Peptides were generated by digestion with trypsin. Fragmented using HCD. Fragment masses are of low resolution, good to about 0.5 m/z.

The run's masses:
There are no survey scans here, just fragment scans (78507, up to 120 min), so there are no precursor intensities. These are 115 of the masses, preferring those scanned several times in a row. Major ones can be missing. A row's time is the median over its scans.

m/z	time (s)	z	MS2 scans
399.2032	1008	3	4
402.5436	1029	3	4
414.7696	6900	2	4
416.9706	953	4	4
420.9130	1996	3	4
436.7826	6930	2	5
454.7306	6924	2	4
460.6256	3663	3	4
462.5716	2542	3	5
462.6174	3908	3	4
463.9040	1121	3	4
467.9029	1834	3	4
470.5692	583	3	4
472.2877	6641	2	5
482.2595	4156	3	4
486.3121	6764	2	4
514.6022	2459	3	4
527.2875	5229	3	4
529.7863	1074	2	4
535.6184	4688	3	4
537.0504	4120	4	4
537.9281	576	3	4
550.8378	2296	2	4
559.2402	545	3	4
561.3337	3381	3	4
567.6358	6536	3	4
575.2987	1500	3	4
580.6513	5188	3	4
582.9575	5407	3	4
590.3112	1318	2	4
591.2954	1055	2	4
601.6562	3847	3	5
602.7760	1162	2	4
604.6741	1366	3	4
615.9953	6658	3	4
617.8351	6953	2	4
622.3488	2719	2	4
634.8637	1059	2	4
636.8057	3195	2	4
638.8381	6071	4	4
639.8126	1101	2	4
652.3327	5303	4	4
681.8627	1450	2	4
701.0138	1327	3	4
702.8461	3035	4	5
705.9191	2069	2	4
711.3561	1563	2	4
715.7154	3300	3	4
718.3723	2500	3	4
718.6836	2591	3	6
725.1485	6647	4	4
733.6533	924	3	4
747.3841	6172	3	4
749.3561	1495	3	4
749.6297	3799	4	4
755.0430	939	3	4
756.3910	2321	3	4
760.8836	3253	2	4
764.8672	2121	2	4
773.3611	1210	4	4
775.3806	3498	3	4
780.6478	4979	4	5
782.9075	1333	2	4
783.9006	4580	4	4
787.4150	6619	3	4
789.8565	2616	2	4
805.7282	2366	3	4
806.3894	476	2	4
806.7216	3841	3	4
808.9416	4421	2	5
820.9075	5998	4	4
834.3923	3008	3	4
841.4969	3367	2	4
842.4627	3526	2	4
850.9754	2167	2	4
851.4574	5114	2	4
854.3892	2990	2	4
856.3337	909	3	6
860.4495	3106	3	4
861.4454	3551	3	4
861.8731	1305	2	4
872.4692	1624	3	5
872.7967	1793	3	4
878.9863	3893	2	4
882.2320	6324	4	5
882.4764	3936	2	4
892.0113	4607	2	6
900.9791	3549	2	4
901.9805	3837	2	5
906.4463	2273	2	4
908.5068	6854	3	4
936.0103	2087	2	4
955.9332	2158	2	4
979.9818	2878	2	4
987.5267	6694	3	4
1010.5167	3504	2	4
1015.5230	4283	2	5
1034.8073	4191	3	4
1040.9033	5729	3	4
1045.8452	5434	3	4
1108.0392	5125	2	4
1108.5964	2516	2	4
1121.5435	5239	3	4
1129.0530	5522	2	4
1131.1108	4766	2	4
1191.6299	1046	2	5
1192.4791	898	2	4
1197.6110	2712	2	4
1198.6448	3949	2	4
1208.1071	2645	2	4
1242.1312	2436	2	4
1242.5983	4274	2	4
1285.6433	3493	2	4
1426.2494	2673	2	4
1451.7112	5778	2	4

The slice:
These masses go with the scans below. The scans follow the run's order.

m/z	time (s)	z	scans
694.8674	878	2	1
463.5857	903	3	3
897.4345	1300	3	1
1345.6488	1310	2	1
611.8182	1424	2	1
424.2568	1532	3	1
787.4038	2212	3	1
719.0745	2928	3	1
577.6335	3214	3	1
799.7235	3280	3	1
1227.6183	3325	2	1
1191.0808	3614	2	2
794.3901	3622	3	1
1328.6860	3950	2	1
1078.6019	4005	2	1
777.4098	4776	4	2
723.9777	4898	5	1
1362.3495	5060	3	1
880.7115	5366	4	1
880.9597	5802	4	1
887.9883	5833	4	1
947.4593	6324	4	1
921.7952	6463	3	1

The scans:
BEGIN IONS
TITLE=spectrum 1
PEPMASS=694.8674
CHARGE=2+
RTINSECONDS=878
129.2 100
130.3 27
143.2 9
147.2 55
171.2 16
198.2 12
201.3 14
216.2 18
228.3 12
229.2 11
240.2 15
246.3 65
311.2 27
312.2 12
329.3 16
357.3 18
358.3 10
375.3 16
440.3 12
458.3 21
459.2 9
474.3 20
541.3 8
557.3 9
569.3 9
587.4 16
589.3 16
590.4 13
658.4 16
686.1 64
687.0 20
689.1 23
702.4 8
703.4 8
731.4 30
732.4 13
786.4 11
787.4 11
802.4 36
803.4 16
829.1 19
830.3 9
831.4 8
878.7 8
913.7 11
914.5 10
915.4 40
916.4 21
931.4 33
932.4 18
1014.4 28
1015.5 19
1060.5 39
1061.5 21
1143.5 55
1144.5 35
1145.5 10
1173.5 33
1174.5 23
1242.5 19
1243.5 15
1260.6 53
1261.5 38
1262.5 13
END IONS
Peptide candidates:
1. KSLEEAGAEVEVK, 0.99
What each peak is: 246.3 (y2); 686.1 (parent-H2O²⁺); 147.2 (y1); 1143.5 (b11); 1260.6 (y12); 915.4 (b9); 1060.5 (y10); 1261.5 (y12 M+1); 802.4 (y8); 1144.5 (b11 M+1); 1173.5 (y11); 931.4 (y9); 731.4 (y7); 1014.4 (b10); 311.2 (b3-H2O); 1174.5 (y11 M+1); 1061.5 (y10 M+1); 458.3 (b4 or b9²⁺); 916.4 (b9 M+1); 474.3 (y4); 1242.5 (b12); 1015.5 (b10 M+1); 216.2 (b2); 932.4 (y9 M+1); 357.3 (y3-H2O or y7-H2O²⁺); 587.4 (b5 or y11²⁺); 658.4 (b6); 375.3 (y3); 329.3 (b3); 803.4 (y8 M+1); 732.4 (y7 M+1); 440.3 (b4-H2O); 786.4 (b8); 569.3 (b5-H2O)

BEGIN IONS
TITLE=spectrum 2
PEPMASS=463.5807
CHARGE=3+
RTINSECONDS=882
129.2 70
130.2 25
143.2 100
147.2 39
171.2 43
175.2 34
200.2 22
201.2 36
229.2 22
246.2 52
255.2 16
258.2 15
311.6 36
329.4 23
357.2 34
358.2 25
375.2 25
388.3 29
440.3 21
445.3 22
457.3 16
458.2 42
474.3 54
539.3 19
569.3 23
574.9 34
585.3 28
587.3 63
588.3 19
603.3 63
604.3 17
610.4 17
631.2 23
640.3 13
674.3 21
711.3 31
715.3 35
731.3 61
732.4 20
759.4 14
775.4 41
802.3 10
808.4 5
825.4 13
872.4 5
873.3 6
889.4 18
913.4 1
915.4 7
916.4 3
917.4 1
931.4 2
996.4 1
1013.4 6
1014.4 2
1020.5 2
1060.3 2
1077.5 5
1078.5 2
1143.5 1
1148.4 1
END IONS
Same neutral mass as scan 1, in a different charge state and at about the same time. Shared peaks include that scan's b11, y1, y2, y3, y4, y7, y8 and y9.
Peptide candidates:
1. KSLEEAGAEVEVK, 0.99
What each peak is: 587.3 (b5 or y11²⁺); 603.3 (y5); 731.3 (y7); 474.3 (y4); 246.2 (y2); 458.2 (b4 or b9²⁺); 147.2 (y1); 715.3 (b7); 357.2 (y3-H2O or y7-H2O²⁺); 585.3 (y5-H2O); 375.2 (y3); 569.3 (b5-H2O); 631.2 (y12²⁺); 440.3 (b4-H2O); 674.3 (y6); 732.4 (y7 M+1); 604.3 (y5 M+1); 457.3 (y4-NH3 or y9-H2O²⁺); 640.3 (b6-H2O); 802.3 (y8); 915.4 (b9); 916.4 (b9 M+1); 931.4 (y9); 1143.5 (b11)

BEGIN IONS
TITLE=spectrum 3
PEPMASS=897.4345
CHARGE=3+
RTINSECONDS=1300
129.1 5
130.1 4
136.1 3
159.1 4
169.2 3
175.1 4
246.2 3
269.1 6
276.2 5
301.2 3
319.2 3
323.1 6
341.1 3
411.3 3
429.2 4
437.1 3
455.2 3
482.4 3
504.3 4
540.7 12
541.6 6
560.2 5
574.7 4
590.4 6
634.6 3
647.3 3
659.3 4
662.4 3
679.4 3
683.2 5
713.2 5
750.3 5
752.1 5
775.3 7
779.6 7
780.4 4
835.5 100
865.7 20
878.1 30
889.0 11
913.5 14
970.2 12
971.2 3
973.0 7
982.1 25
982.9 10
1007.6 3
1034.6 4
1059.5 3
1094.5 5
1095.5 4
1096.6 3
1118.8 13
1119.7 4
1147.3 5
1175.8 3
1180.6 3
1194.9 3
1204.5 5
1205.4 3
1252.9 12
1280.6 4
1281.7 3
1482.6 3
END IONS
Peptide candidates:
1. GEPGGGPAELAPVGPDEKEKGAGAGGEEK, 0.99
What each peak is: 835.5 (y27³⁺); 878.1 (y18²⁺); 865.7 (b10); 913.5 (y19²⁺); 1118.8 (y23²⁺); 1252.9 (y27²⁺); 970.2 (y20²⁺); 590.4 (y6); 1147.3 (y24²⁺); 1204.5 (y26²⁺); 276.2 (y2); 1034.6 (y21²⁺); 169.2 (b2-H2O); 341.1 (b4); 455.2 (b6); 1175.8 (y25²⁺)

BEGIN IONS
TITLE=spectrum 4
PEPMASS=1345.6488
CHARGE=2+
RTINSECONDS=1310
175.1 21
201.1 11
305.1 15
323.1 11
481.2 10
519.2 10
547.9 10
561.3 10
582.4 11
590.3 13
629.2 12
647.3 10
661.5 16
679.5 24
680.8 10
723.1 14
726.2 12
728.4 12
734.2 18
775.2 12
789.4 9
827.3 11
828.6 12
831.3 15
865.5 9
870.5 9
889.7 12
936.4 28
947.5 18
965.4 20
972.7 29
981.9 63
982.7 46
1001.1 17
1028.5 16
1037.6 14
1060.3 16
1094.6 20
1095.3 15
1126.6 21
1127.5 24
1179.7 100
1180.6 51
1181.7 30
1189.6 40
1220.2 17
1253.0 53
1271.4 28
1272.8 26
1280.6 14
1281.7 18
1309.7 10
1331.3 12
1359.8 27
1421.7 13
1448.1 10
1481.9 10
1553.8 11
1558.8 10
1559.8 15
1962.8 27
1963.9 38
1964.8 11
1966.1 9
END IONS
Same neutral mass as scan 3, at another charge and at about the same time. Shared peaks include that scan's b10, y6 and y27²⁺.
Peptide candidates:
1. GEPGGGPAELAPVGPDEKEKGAGAGGEEK, 0.90
What each peak is: 1253.0 (y27²⁺); 1189.6 (b14); 936.4 (b11); 1272.8 (b28²⁺ or y13-NH3); 734.2 (b9-H2O); 590.3 (y6); 629.2 (y7-H2O); 775.2 (y9); 323.1 (b4-H2O); 1558.8 (y16); 647.3 (y7); 519.2 (y5); 865.5 (b10)

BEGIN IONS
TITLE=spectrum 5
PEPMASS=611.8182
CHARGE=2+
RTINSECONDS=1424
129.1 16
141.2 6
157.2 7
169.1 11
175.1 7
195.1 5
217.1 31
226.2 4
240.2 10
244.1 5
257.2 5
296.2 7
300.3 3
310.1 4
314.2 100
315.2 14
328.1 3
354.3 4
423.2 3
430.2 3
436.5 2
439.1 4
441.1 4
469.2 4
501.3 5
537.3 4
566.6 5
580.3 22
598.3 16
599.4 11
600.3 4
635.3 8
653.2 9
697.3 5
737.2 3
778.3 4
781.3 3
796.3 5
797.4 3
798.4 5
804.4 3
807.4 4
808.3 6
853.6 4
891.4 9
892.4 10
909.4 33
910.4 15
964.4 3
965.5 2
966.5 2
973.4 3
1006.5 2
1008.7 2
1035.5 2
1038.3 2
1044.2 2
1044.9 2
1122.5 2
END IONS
Peptide candidates:
1. KQPDPETLPPT, 0.98
What each peak is: 314.2 (y3); 909.4 (b8); 217.1 (y2); 910.4 (b8 M+1); 240.2 (b2-NH3); 892.4 (b8-NH3); 891.4 (b8-H2O); 296.2 (y3-H2O); 796.3 (b7); 257.2 (b2); 778.3 (b7-H2O); 469.2 (b4); 441.1 (a4); 354.3 (b3); 797.4 (b7 M+1); 1006.5 (b9)

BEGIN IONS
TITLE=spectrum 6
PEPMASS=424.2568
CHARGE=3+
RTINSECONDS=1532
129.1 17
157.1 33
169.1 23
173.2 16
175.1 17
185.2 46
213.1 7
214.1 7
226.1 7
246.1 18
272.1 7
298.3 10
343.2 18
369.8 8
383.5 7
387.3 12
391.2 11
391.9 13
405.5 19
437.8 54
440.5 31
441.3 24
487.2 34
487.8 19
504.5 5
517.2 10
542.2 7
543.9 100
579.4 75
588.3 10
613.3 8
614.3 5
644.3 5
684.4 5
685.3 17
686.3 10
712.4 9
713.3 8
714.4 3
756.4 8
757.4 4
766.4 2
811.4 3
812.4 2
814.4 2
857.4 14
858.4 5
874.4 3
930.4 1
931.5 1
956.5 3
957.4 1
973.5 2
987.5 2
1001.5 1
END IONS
Peptide candidates:
1. IALVTGASRGIGR, 0.99
What each peak is: 543.9 (y11²⁺); 579.4 (y12²⁺); 437.8 (y9²⁺); 185.2 (b2); 487.2 (y10²⁺); 157.1 (a2 or y1-H2O); 175.1 (y1); 173.2 (y3²⁺); 857.4 (y9-NH3); 387.3 (y8²⁺); 298.3 (b3); 756.4 (y8-NH3); 214.1 (y2-H2O); 858.4 (y9-NH3 M+1); 757.4 (y8-NH3 M+1); 874.4 (y9); 956.5 (y10-NH3); 973.5 (y10); 957.4 (y10-NH3 M+1)

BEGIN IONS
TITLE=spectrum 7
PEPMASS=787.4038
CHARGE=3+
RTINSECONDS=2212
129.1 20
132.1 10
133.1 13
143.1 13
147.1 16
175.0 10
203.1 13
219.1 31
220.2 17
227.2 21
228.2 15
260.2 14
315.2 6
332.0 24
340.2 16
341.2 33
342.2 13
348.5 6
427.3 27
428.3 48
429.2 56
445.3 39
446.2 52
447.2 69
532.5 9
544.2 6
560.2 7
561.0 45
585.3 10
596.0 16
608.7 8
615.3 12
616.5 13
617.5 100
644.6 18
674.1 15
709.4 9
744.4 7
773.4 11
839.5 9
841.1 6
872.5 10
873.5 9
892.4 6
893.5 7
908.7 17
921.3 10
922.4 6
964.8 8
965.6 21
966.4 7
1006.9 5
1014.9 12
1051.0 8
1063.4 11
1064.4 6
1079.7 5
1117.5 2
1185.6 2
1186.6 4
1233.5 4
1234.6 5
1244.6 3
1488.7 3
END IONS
Peptide candidates:
1. SDEVLSDRVN[Deamidated]ASTLKEPEEIK, 0.60
2. SDEVLSDRVNASTLKEPEEIK selected as M+1, 0.20
What each peak is for the first candidate: 332.0 (b3); 965.6 (y17²⁺); 129.1 (y1-H2O); 147.1 (y1); 260.2 (y2); 203.1 (b2); 1014.9 (y18²⁺); 615.3 (y5); 872.5 (y7); 585.3 (b11-H2O²⁺); 175.0 (a2); 1051.0 (b19²⁺); 744.4 (y6); 544.2 (b5); 1079.7 (y19²⁺); 1488.7 (b14); 1244.6 (y11)

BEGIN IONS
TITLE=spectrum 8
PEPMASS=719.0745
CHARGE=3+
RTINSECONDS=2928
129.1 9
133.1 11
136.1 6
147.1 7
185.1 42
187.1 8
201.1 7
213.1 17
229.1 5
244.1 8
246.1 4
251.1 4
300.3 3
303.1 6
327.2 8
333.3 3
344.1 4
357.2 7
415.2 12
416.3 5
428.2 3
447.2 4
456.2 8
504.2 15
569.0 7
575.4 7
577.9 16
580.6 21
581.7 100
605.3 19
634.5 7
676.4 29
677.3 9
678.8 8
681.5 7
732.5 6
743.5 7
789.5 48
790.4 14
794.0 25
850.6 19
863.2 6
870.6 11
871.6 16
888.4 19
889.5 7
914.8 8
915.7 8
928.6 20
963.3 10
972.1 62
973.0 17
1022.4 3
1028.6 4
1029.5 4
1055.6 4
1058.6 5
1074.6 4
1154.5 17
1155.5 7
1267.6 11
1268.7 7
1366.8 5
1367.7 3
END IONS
Peptide candidates: no reliable match

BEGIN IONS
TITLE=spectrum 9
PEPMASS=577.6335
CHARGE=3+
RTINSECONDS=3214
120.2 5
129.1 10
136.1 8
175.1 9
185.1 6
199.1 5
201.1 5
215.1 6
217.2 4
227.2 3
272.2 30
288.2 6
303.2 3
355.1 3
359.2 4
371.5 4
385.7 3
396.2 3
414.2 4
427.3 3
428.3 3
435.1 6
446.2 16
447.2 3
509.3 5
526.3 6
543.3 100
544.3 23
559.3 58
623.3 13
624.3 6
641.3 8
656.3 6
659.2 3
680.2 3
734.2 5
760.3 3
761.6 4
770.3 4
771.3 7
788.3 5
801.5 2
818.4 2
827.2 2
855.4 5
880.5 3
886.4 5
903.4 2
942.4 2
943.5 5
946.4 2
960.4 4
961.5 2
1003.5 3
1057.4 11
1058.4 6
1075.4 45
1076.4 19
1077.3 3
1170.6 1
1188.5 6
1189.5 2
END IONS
Peptide candidates:
1. EQRLNFGDDIPSALR, 0.99
What each peak is: 543.3 (y5); 1075.4 (b9); 272.2 (y5²⁺); 544.3 (y5 M+1); 1076.4 (b9 M+1); 446.2 (y4); 623.3 (b5-H2O); 1057.4 (b9-H2O); 175.1 (y1); 641.3 (b5); 1188.5 (b10); 288.2 (y2); 656.3 (y6); 526.3 (y5-NH3); 120.2 (F immonium); 509.3 (b4-H2O); 886.4 (y8); 943.5 (y9); 788.3 (b6); 414.2 (b3); 359.2 (y3); 960.4 (b8); 396.2 (b3-H2O); 659.2 (y12²⁺); 447.2 (y4 M+1); 1189.5 (b10 M+1); 942.4 (b8-H2O); 961.5 (b8 M+1); 801.5 (y14²⁺); 1170.6 (b10-H2O)

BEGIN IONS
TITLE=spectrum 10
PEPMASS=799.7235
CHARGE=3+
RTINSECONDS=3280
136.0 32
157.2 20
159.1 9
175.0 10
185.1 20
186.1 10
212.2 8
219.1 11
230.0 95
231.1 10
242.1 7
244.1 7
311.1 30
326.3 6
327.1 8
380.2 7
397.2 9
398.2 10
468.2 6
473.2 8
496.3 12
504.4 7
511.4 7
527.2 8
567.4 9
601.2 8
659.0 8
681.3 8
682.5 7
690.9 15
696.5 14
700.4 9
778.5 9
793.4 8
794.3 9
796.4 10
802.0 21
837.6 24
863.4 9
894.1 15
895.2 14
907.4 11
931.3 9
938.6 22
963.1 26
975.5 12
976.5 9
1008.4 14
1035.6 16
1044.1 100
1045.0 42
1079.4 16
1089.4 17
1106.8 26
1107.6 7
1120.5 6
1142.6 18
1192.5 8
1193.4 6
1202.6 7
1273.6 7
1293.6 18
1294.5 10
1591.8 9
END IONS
Peptide candidates:
1. YM[Oxidation]PNGGAVANITLATSESWRDK, 0.90
What each peak is: 1044.1 (y20²⁺); 136.0 (Y immonium); 311.1 (b2); 938.6 (y18²⁺); 1293.6 (y11); 1079.4 (y9); 1008.4 (y8); 696.5 (y20³⁺); 907.4 (y7); 1294.5 (y11 M+1); 796.4 (y14²⁺); 159.1 (W immonium); 1591.8 (y14); 1192.5 (y10); 380.2 (a3); 244.1 (y2-H2O); 1193.4 (y10 M+1)

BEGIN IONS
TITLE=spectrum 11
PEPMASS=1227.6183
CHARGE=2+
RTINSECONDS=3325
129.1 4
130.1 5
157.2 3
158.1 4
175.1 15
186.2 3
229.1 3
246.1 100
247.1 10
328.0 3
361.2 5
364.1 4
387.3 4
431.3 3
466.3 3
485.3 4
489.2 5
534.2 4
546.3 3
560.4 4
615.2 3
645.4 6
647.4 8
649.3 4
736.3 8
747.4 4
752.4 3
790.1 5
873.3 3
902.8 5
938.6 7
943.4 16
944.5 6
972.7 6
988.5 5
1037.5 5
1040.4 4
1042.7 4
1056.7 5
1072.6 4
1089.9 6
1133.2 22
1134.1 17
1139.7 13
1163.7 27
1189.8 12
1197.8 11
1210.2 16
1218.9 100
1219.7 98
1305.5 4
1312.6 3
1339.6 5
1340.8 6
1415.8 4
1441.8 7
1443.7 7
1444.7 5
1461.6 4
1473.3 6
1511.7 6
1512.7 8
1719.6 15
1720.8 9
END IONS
Peptide candidates:
1. EFSLAGGIWHGRAEGLQVGQDAR, 0.99
What each peak is: 246.1 (y2); 1218.9 (parent-H2O²⁺); 943.4 (y9 or b9-H2O); 175.1 (y1); 647.4 (b12-H2O²⁺); 645.4 (y6); 1511.7 (b14); 361.2 (y3); 489.2 (y4); 1339.6 (y13-NH3); 1072.6 (y10); 364.1 (b3); 158.1 (y1-NH3); 157.2 (y1-H2O); 546.3 (y5); 229.1 (y2-NH3)

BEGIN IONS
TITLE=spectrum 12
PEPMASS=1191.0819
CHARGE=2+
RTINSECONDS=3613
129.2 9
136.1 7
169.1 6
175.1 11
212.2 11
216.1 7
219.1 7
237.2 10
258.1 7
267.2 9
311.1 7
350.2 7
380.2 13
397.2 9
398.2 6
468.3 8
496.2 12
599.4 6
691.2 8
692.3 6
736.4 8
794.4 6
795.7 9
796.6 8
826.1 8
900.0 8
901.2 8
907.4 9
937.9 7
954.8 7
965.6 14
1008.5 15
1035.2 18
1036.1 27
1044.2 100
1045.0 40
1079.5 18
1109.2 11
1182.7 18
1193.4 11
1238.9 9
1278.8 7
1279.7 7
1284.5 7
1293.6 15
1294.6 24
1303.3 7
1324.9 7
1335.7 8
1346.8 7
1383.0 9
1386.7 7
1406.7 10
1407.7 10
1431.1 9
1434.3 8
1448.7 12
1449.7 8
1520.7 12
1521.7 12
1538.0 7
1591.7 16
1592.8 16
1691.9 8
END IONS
Compared with scan 10, the neutral mass is about 16.00 Da lighter. Shared peaks include that scan's y7, y8, y9, y11, y14 and y20²⁺.
Peptide candidates:
1. YMPNGGAVANITLATSESWRDK, 0.90
What each peak is: 1044.2 (y20²⁺); 1079.5 (y9); 1035.2 (y20-H2O²⁺); 1592.8 (y14 M+1); 1591.7 (y14); 1008.5 (y8); 1293.6 (y11); 1520.7 (y13); 1521.7 (y13 M+1); 1407.7 (y12 M+1); 1406.7 (y12); 267.2 (a2); 129.2 (y1-H2O); 907.4 (y7); 691.2 (b7 or y5); 901.2 (y17-H2O²⁺); 1284.5 (b13-H2O)

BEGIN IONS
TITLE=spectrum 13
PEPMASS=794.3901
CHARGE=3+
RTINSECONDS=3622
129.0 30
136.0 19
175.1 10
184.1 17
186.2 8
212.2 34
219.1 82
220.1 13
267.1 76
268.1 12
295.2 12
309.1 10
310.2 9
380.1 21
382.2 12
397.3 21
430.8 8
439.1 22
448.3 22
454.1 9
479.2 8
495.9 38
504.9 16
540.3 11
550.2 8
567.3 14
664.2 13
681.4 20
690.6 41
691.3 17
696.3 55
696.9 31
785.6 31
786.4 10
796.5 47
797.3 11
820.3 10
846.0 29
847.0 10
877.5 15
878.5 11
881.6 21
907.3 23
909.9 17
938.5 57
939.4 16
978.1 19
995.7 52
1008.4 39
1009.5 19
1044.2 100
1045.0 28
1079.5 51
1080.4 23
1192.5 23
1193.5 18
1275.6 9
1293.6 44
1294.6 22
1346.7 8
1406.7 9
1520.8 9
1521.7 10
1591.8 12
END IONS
The same neutral mass as scan 12, at another charge and at about the same time. The peaks in common include that scan's y7, y8, y9, y11, y12, y13, y14 and y20²⁺.
Peptide candidates:
1. YMPNGGAVANITLATSESWRDK, 0.99
What each peak is: 1044.2 (y20²⁺); 267.1 (a2); 938.5 (y18²⁺); 696.3 (y20³⁺); 995.7 (y19²⁺); 1079.5 (y9); 796.5 (y14²⁺); 1293.6 (y11); 1008.4 (y8); 129.0 (y1-H2O); 846.0 (y15²⁺ or b17²⁺); 907.3 (y7); 1192.5 (y10); 1080.4 (y9 M+1); 1294.6 (y11 M+1); 881.6 (y16²⁺); 136.0 (Y immonium); 1009.5 (y8 M+1); 1193.5 (y10 M+1); 691.3 (y5); 909.9 (y17²⁺); 504.9 (y8²⁺); 664.2 (y19³⁺); 295.2 (b2); 1591.8 (y14); 540.3 (y9²⁺); 820.3 (y6); 454.1 (y7²⁺); 1406.7 (y12); 1275.6 (y11-H2O); 1520.8 (y13)

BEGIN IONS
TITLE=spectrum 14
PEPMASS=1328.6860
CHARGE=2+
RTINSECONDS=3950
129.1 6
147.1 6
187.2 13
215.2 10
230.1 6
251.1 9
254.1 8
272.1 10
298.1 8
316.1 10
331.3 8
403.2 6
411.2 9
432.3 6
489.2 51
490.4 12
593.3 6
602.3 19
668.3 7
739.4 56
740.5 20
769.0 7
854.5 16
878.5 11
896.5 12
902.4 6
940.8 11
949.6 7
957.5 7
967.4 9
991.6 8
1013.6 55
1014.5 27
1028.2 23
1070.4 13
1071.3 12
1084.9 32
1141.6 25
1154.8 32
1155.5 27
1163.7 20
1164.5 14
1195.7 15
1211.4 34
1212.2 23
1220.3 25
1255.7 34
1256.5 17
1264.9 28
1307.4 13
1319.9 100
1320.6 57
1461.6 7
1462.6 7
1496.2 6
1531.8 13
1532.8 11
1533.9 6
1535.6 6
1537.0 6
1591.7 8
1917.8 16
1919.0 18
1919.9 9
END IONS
Peptide candidates:
1. TLTISDNGVGMTRDEVIDHLGTIAK, 0.99
What each peak is: 1319.9 (parent-H2O²⁺); 1320.6 (parent-NH3²⁺); 739.4 (y7); 1013.6 (y19²⁺); 489.2 (y5); 1255.7 (b24²⁺); 1084.9 (b20²⁺); 1220.3 (b23²⁺); 1028.2 (b19²⁺); 740.5 (y7 M+1); 1163.7 (b22²⁺); 602.3 (y6); 1919.0 (b18 M+1); 854.5 (y8); 1917.8 (b18); 1195.7 (y11); 187.2 (a2); 490.4 (y5 M+1); 878.5 (y16²⁺); 215.2 (b2); 316.1 (b3); 967.4 (y9); 411.2 (b4-H2O); 298.1 (b3-H2O); 331.3 (y3); 949.6 (y9-H2O); 1461.6 (b14); 1462.6 (b14 M+1); 432.3 (y4); 129.1 (y1-H2O); 147.1 (y1)

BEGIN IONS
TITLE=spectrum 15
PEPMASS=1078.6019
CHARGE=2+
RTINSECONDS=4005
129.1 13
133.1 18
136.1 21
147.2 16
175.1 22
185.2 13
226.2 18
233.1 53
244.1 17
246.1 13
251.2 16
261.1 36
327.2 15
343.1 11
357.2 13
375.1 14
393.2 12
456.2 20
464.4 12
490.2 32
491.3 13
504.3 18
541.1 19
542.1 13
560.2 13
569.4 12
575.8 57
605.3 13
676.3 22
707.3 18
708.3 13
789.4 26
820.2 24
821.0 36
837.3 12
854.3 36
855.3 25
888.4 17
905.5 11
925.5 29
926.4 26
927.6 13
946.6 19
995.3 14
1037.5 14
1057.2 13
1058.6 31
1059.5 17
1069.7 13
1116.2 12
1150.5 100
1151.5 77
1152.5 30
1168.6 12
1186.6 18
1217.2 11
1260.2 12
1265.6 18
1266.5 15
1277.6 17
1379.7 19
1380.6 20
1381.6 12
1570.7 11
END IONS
Peptide candidates:
1. VINELTEK[Carbamyl]QGIVLATGGGSVK, 0.90
What each peak is: 1058.6 (y12); 789.4 (y9); 676.3 (y8); 456.2 (b4); 1186.6 (y13); 504.3 (y6); 888.4 (y10); 1059.5 (y12 M+1); 147.2 (y1); 327.2 (b3); 605.3 (y7); 1069.7 (parent-H2O²⁺); 246.1 (y2); 129.1 (y1-H2O); 185.2 (a2); 1168.6 (y13-H2O); 569.4 (b5)

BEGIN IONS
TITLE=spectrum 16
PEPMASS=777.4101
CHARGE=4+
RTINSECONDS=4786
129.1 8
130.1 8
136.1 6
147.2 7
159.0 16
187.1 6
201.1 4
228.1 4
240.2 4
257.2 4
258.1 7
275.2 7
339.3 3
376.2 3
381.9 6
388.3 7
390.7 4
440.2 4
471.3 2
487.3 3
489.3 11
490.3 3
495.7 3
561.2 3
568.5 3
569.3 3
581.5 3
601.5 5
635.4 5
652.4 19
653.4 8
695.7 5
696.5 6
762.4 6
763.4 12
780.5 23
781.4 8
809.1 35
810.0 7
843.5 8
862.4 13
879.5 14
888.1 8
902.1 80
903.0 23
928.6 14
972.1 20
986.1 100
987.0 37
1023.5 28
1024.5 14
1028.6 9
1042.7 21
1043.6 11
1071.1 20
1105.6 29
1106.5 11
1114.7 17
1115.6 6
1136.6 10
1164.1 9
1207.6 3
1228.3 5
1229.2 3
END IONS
Peptide candidates:
1. SLNRIYDQMLRPEWPALGSVQYTIQK, 0.99
What each peak is: 986.1 (b16²⁺); 902.1 (b14²⁺); 809.1 (b13²⁺); 1105.6 (b19-H2O²⁺); 1023.5 (y9); 780.5 (y6); 1042.7 (b17²⁺); 1071.1 (b18²⁺); 652.4 (y5); 1114.7 (b19²⁺); 159.0 (W immonium); 879.5 (y7); 1024.5 (y9 M+1); 862.4 (b7); 763.4 (y6-NH3); 489.3 (y4); 1136.6 (y10); 1164.1 (b20²⁺); 653.4 (y5 M+1); 781.4 (y6 M+1); 129.1 (y1-H2O); 275.2 (y2); 258.1 (y2-NH3); 147.2 (y1); 388.3 (y3); 136.1 (Y immonium); 762.4 (y6-H2O); 1228.3 (b21²⁺); 440.2 (y7²⁺); 201.1 (b2); 257.2 (y2-H2O); 390.7 (y6²⁺); 1207.6 (y11); 490.3 (y4 M+1); 495.7 (b8²⁺); 561.2 (b9²⁺)

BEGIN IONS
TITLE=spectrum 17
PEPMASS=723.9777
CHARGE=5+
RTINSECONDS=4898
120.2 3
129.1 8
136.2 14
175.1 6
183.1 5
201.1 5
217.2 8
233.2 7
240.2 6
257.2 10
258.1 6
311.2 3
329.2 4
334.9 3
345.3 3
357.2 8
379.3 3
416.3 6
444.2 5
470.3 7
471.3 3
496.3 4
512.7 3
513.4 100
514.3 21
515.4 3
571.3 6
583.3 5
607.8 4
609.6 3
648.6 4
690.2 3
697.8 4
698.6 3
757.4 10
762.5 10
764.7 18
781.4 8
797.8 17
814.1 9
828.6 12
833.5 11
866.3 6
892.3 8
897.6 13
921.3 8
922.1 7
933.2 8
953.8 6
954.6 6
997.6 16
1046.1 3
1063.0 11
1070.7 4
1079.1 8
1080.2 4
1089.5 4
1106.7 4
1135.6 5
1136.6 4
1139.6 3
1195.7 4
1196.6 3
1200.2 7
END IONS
Peptide candidates:
1. GAVEIIFKGHQDVEAAQAEYVE[Methyl]KFANPFPAAVR, 0.65
2. GAVEIIFKGHQDVEAAQAE[Methyl]YVEKFANPFPAAVR, 0.10
3. GAVEIIFKGHQDVEAAQAEYVEK[Methyl]FANPFPAAVR, 0.10
What each peak is for the first candidate: 513.4 (y5); 514.3 (y5 M+1); 797.8 (b15²⁺); 997.6 (b19²⁺); 136.2 (Y immonium); 897.6 (b17²⁺ or b9-H2O); 833.5 (b16²⁺); 757.4 (y7); 762.5 (b14²⁺); 257.2 (y2-NH3 or y5²⁺); 1079.1 (b20²⁺); 892.3 (b24³⁺); 933.2 (b18²⁺); 129.1 (b2); 357.2 (b4); 470.3 (b5); 1200.2 (b22²⁺); 416.3 (y4); 175.1 (y1); 583.3 (b6); 496.3 (y5-NH3); 1089.5 (y10); 329.2 (a4); 120.2 (F immonium); 345.3 (y3); 379.3 (y7²⁺); 471.3 (b5 M+1)

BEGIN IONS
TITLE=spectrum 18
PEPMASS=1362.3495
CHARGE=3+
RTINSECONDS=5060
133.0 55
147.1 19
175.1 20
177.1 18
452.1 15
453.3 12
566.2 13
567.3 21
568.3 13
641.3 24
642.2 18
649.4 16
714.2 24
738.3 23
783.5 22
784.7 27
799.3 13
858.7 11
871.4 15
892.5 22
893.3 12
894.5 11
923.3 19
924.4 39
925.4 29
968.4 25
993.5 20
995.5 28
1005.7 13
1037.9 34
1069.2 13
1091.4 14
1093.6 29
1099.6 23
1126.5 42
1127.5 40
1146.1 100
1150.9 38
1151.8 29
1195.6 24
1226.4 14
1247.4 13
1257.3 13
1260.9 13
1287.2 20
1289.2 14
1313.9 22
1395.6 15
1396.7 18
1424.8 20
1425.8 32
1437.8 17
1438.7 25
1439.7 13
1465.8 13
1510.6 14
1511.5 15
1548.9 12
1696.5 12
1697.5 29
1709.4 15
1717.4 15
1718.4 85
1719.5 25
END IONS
Peptide candidates: no confident match

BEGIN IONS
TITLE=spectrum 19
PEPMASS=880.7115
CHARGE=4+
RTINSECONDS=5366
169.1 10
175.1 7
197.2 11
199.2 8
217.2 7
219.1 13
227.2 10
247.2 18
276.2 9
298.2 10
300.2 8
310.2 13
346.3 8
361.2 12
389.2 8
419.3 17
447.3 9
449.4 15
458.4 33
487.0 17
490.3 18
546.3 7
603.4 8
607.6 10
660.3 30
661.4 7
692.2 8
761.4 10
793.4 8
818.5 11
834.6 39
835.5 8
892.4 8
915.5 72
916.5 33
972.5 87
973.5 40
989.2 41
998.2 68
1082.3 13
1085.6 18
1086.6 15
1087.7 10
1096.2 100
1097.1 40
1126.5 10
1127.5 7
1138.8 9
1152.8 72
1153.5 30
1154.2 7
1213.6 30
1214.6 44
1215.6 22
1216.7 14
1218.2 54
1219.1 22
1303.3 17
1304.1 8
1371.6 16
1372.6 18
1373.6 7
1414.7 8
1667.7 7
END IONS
Peptide candidates:
1. VFIEHNDNFRLPANPETPVIMIGPGTGIAPFR, 0.90
What each peak is: 1096.2 (b19²⁺); 972.5 (y10); 915.5 (y9); 1152.8 (b20²⁺); 998.2 (b17²⁺); 1218.2 (b21²⁺); 989.2 (b17-H2O²⁺); 973.5 (y10 M+1); 834.6 (b14²⁺); 458.4 (y9²⁺); 916.5 (y9 M+1); 660.3 (y6); 247.2 (b2); 1085.6 (y11); 490.3 (y4); 487.0 (y10²⁺); 419.3 (y3); 1303.3 (b23²⁺); 1086.6 (y11 M+1); 1216.7 (y12); 219.1 (a2); 818.5 (y8); 761.4 (y7); 603.4 (y5); 1667.7 (b14); 175.1 (y1); 661.4 (y6 M+1)

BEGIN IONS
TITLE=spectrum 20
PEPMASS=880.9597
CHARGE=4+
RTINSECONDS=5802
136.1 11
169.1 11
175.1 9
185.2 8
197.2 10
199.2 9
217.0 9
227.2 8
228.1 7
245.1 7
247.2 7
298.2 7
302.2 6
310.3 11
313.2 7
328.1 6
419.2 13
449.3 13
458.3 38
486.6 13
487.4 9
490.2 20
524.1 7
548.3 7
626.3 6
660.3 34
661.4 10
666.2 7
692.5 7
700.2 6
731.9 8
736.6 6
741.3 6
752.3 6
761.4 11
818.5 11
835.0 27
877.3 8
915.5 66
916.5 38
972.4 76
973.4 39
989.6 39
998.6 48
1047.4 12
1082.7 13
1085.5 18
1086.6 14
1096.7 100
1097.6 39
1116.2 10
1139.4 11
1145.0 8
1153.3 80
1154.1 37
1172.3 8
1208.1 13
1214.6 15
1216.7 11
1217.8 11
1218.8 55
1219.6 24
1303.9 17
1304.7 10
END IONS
Peptide candidates:
1. VFIEHN[Deamidated]DNFRLPANPETPVIMIGPGTGIAPFR, 0.45
2. VFIEHNDNFRLPAN[Deamidated]PETPVIMIGPGTGIAPFR, 0.25
3. VFIEHNDN[Deamidated]FRLPANPETPVIMIGPGTGIAPFR, 0.15
What each peak is for the first candidate: 1096.7 (b19²⁺); 1153.3 (b20²⁺); 972.4 (y10); 915.5 (y9); 1218.8 (b21²⁺); 998.6 (b17²⁺); 973.4 (y10 M+1); 989.6 (b17-H2O²⁺); 458.3 (y9²⁺); 916.5 (y9 M+1); 660.3 (y6); 835.0 (b14²⁺); 490.2 (y4); 1085.5 (y11); 1303.9 (b23²⁺); 1086.6 (y11 M+1); 486.6 (y10²⁺); 419.2 (y3); 1047.4 (b18²⁺); 1216.7 (y12); 761.4 (y7); 818.5 (y8); 661.4 (y6 M+1); 175.1 (y1); 247.2 (b2); 302.2 (y5²⁺); 626.3 (b5); 741.3 (b6)

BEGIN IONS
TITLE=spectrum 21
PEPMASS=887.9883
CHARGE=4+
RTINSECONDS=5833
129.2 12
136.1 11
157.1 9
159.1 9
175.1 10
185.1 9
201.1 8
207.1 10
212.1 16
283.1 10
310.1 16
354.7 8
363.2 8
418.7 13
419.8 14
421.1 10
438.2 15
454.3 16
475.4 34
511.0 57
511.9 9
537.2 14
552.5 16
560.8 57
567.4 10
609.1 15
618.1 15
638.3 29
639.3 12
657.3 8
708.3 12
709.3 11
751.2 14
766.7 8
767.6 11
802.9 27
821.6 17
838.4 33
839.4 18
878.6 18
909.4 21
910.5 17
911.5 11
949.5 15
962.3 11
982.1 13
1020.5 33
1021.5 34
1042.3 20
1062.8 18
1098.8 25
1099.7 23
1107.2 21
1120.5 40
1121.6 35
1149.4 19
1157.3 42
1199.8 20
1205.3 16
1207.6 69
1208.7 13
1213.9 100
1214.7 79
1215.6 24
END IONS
Peptide candidates:
1. LPIRVELQALTTSDFERILTEPNASITVQYK selected as M+3, 0.95
What each peak is: 1213.9 (b21²⁺); 1207.6 (y21²⁺); 511.0 (b9²⁺); 560.8 (y10²⁺); 1120.5 (y10); 1121.6 (y10 M+1); 475.4 (b8²⁺); 1020.5 (b9); 838.4 (y7); 638.3 (y5); 1098.8 (b19²⁺); 909.4 (y8); 1042.3 (b18²⁺); 1149.4 (b20²⁺); 839.4 (y7 M+1); 1062.8 (y18²⁺); 821.6 (b7); 310.1 (y2); 438.2 (y3); 949.5 (b8); 419.8 (y7²⁺); 537.2 (y4); 708.3 (b6); 639.3 (y5 M+1); 136.1 (Y immonium); 567.4 (b10²⁺); 421.1 (y3-NH3); 766.7 (b20³⁺); 354.7 (b6²⁺)

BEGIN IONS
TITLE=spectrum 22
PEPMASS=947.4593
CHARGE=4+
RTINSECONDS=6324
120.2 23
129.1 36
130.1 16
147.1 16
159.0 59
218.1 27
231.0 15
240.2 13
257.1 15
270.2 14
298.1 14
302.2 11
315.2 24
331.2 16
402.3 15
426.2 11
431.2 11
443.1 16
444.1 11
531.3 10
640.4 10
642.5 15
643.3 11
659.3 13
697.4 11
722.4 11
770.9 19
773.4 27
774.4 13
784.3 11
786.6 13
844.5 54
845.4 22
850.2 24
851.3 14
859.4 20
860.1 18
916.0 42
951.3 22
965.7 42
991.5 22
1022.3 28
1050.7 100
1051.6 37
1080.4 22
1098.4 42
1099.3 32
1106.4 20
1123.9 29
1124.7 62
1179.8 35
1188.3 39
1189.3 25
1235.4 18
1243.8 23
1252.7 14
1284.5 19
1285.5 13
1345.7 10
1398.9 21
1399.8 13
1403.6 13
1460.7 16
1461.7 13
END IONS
Peptide candidates:
1. DDAEKYQTFWQQFGLVLKEGPAEDFANQEAIAK, 0.99
What each peak is: 1050.7 (y20²⁺); 159.0 (W immonium); 844.5 (y8); 965.7 (y18²⁺); 916.0 (y17²⁺); 1098.4 (b9); 1188.3 (y22²⁺); 129.1 (y1-H2O); 1099.3 (b9 M+1); 1123.9 (y21²⁺); 1022.3 (y19²⁺); 218.1 (y2); 773.4 (y7); 850.2 (b7); 991.5 (y9); 951.3 (b8); 845.4 (y8 M+1); 1080.4 (b9-H2O); 1398.9 (b24²⁺); 1106.4 (y10); 859.4 (y16²⁺); 770.9 (b12²⁺); 1284.5 (b10); 1235.4 (y11); 147.1 (y1); 1460.7 (y14); 331.2 (y3); 231.0 (b2); 402.3 (y4); 851.3 (b7 M+1); 1285.5 (b10 M+1); 1461.7 (y14 M+1); 774.4 (y7 M+1); 659.3 (y6); 1403.6 (y13); 426.2 (b7²⁺); 302.2 (b3); 722.4 (b6); 431.2 (b4); 531.3 (y5)

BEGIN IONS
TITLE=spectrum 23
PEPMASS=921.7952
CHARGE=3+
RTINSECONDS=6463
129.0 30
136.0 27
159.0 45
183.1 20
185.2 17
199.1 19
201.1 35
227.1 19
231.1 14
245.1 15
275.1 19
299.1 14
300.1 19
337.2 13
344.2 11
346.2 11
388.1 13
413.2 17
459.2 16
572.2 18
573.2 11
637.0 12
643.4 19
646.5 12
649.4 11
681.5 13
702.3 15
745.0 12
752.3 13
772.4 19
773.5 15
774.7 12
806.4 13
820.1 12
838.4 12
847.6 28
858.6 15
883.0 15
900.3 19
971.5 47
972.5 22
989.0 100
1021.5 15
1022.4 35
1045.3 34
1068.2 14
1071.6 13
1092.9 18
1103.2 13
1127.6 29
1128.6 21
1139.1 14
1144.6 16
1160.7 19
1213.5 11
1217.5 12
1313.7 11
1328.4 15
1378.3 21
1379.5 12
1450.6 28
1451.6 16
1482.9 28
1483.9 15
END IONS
Peptide candidates:
1. VDM[Oxidation]VDVFRNSEAAWGVAQEAIAIGAK, 0.99
What each peak is: 971.5 (y10); 159.0 (W immonium); 201.1 (y2-NH3); 1045.3 (y20²⁺); 129.0 (y1-H2O); 1127.6 (y12); 1450.6 (b13); 847.6 (b15²⁺); 972.5 (y10 M+1); 1128.6 (y12 M+1); 772.4 (y8); 643.4 (y7); 900.3 (y9); 275.1 (y3); 572.2 (y6); 459.2 (y5); 1451.6 (b13 M+1); 388.1 (y4); 838.4 (b15-H2O²⁺); 1313.7 (y13)

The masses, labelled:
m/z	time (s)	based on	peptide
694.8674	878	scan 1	KSLEEAGAEVEVK
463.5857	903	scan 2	KSLEEAGAEVEVK
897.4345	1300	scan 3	GEPGGGPAELAPVGPDEKEKGAGAGGEEK
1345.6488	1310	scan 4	GEPGGGPAELAPVGPDEKEKGAGAGGEEK
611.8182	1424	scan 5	KQPDPETLPPT
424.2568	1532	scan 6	IALVTGASRGIGR
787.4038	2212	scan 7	SDEVLSDRVN[Deamidated]ASTLKEPEEIK (uncertain)
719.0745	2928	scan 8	unknown
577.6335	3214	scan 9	EQRLNFGDDIPSALR
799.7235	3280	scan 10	YM[Oxidation]PNGGAVANITLATSESWRDK
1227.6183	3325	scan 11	EFSLAGGIWHGRAEGLQVGQDAR
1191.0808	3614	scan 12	YMPNGGAVANITLATSESWRDK
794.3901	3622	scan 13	YMPNGGAVANITLATSESWRDK
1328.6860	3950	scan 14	TLTISDNGVGMTRDEVIDHLGTIAK
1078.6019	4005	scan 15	VINELTEK[Carbamyl]QGIVLATGGGSVK
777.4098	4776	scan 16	SLNRIYDQMLRPEWPALGSVQYTIQK
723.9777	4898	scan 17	GAVEIIFKGHQDVEAAQAEYVE[Methyl]KFANPFPAAVR (site uncertain)
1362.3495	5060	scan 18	unknown
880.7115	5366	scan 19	VFIEHNDNFRLPANPETPVIMIGPGTGIAPFR
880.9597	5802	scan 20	VFIEHN[Deamidated]DNFRLPANPETPVIMIGPGTGIAPFR (site uncertain)
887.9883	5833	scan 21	LPIRVELQALTTSDFERILTEPNASITVQYK selected as M+3
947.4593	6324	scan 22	DDAEKYQTFWQQFGLVLKEGPAEDFANQEAIAK
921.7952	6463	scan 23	VDM[Oxidation]VDVFRNSEAAWGVAQEAIAIGAK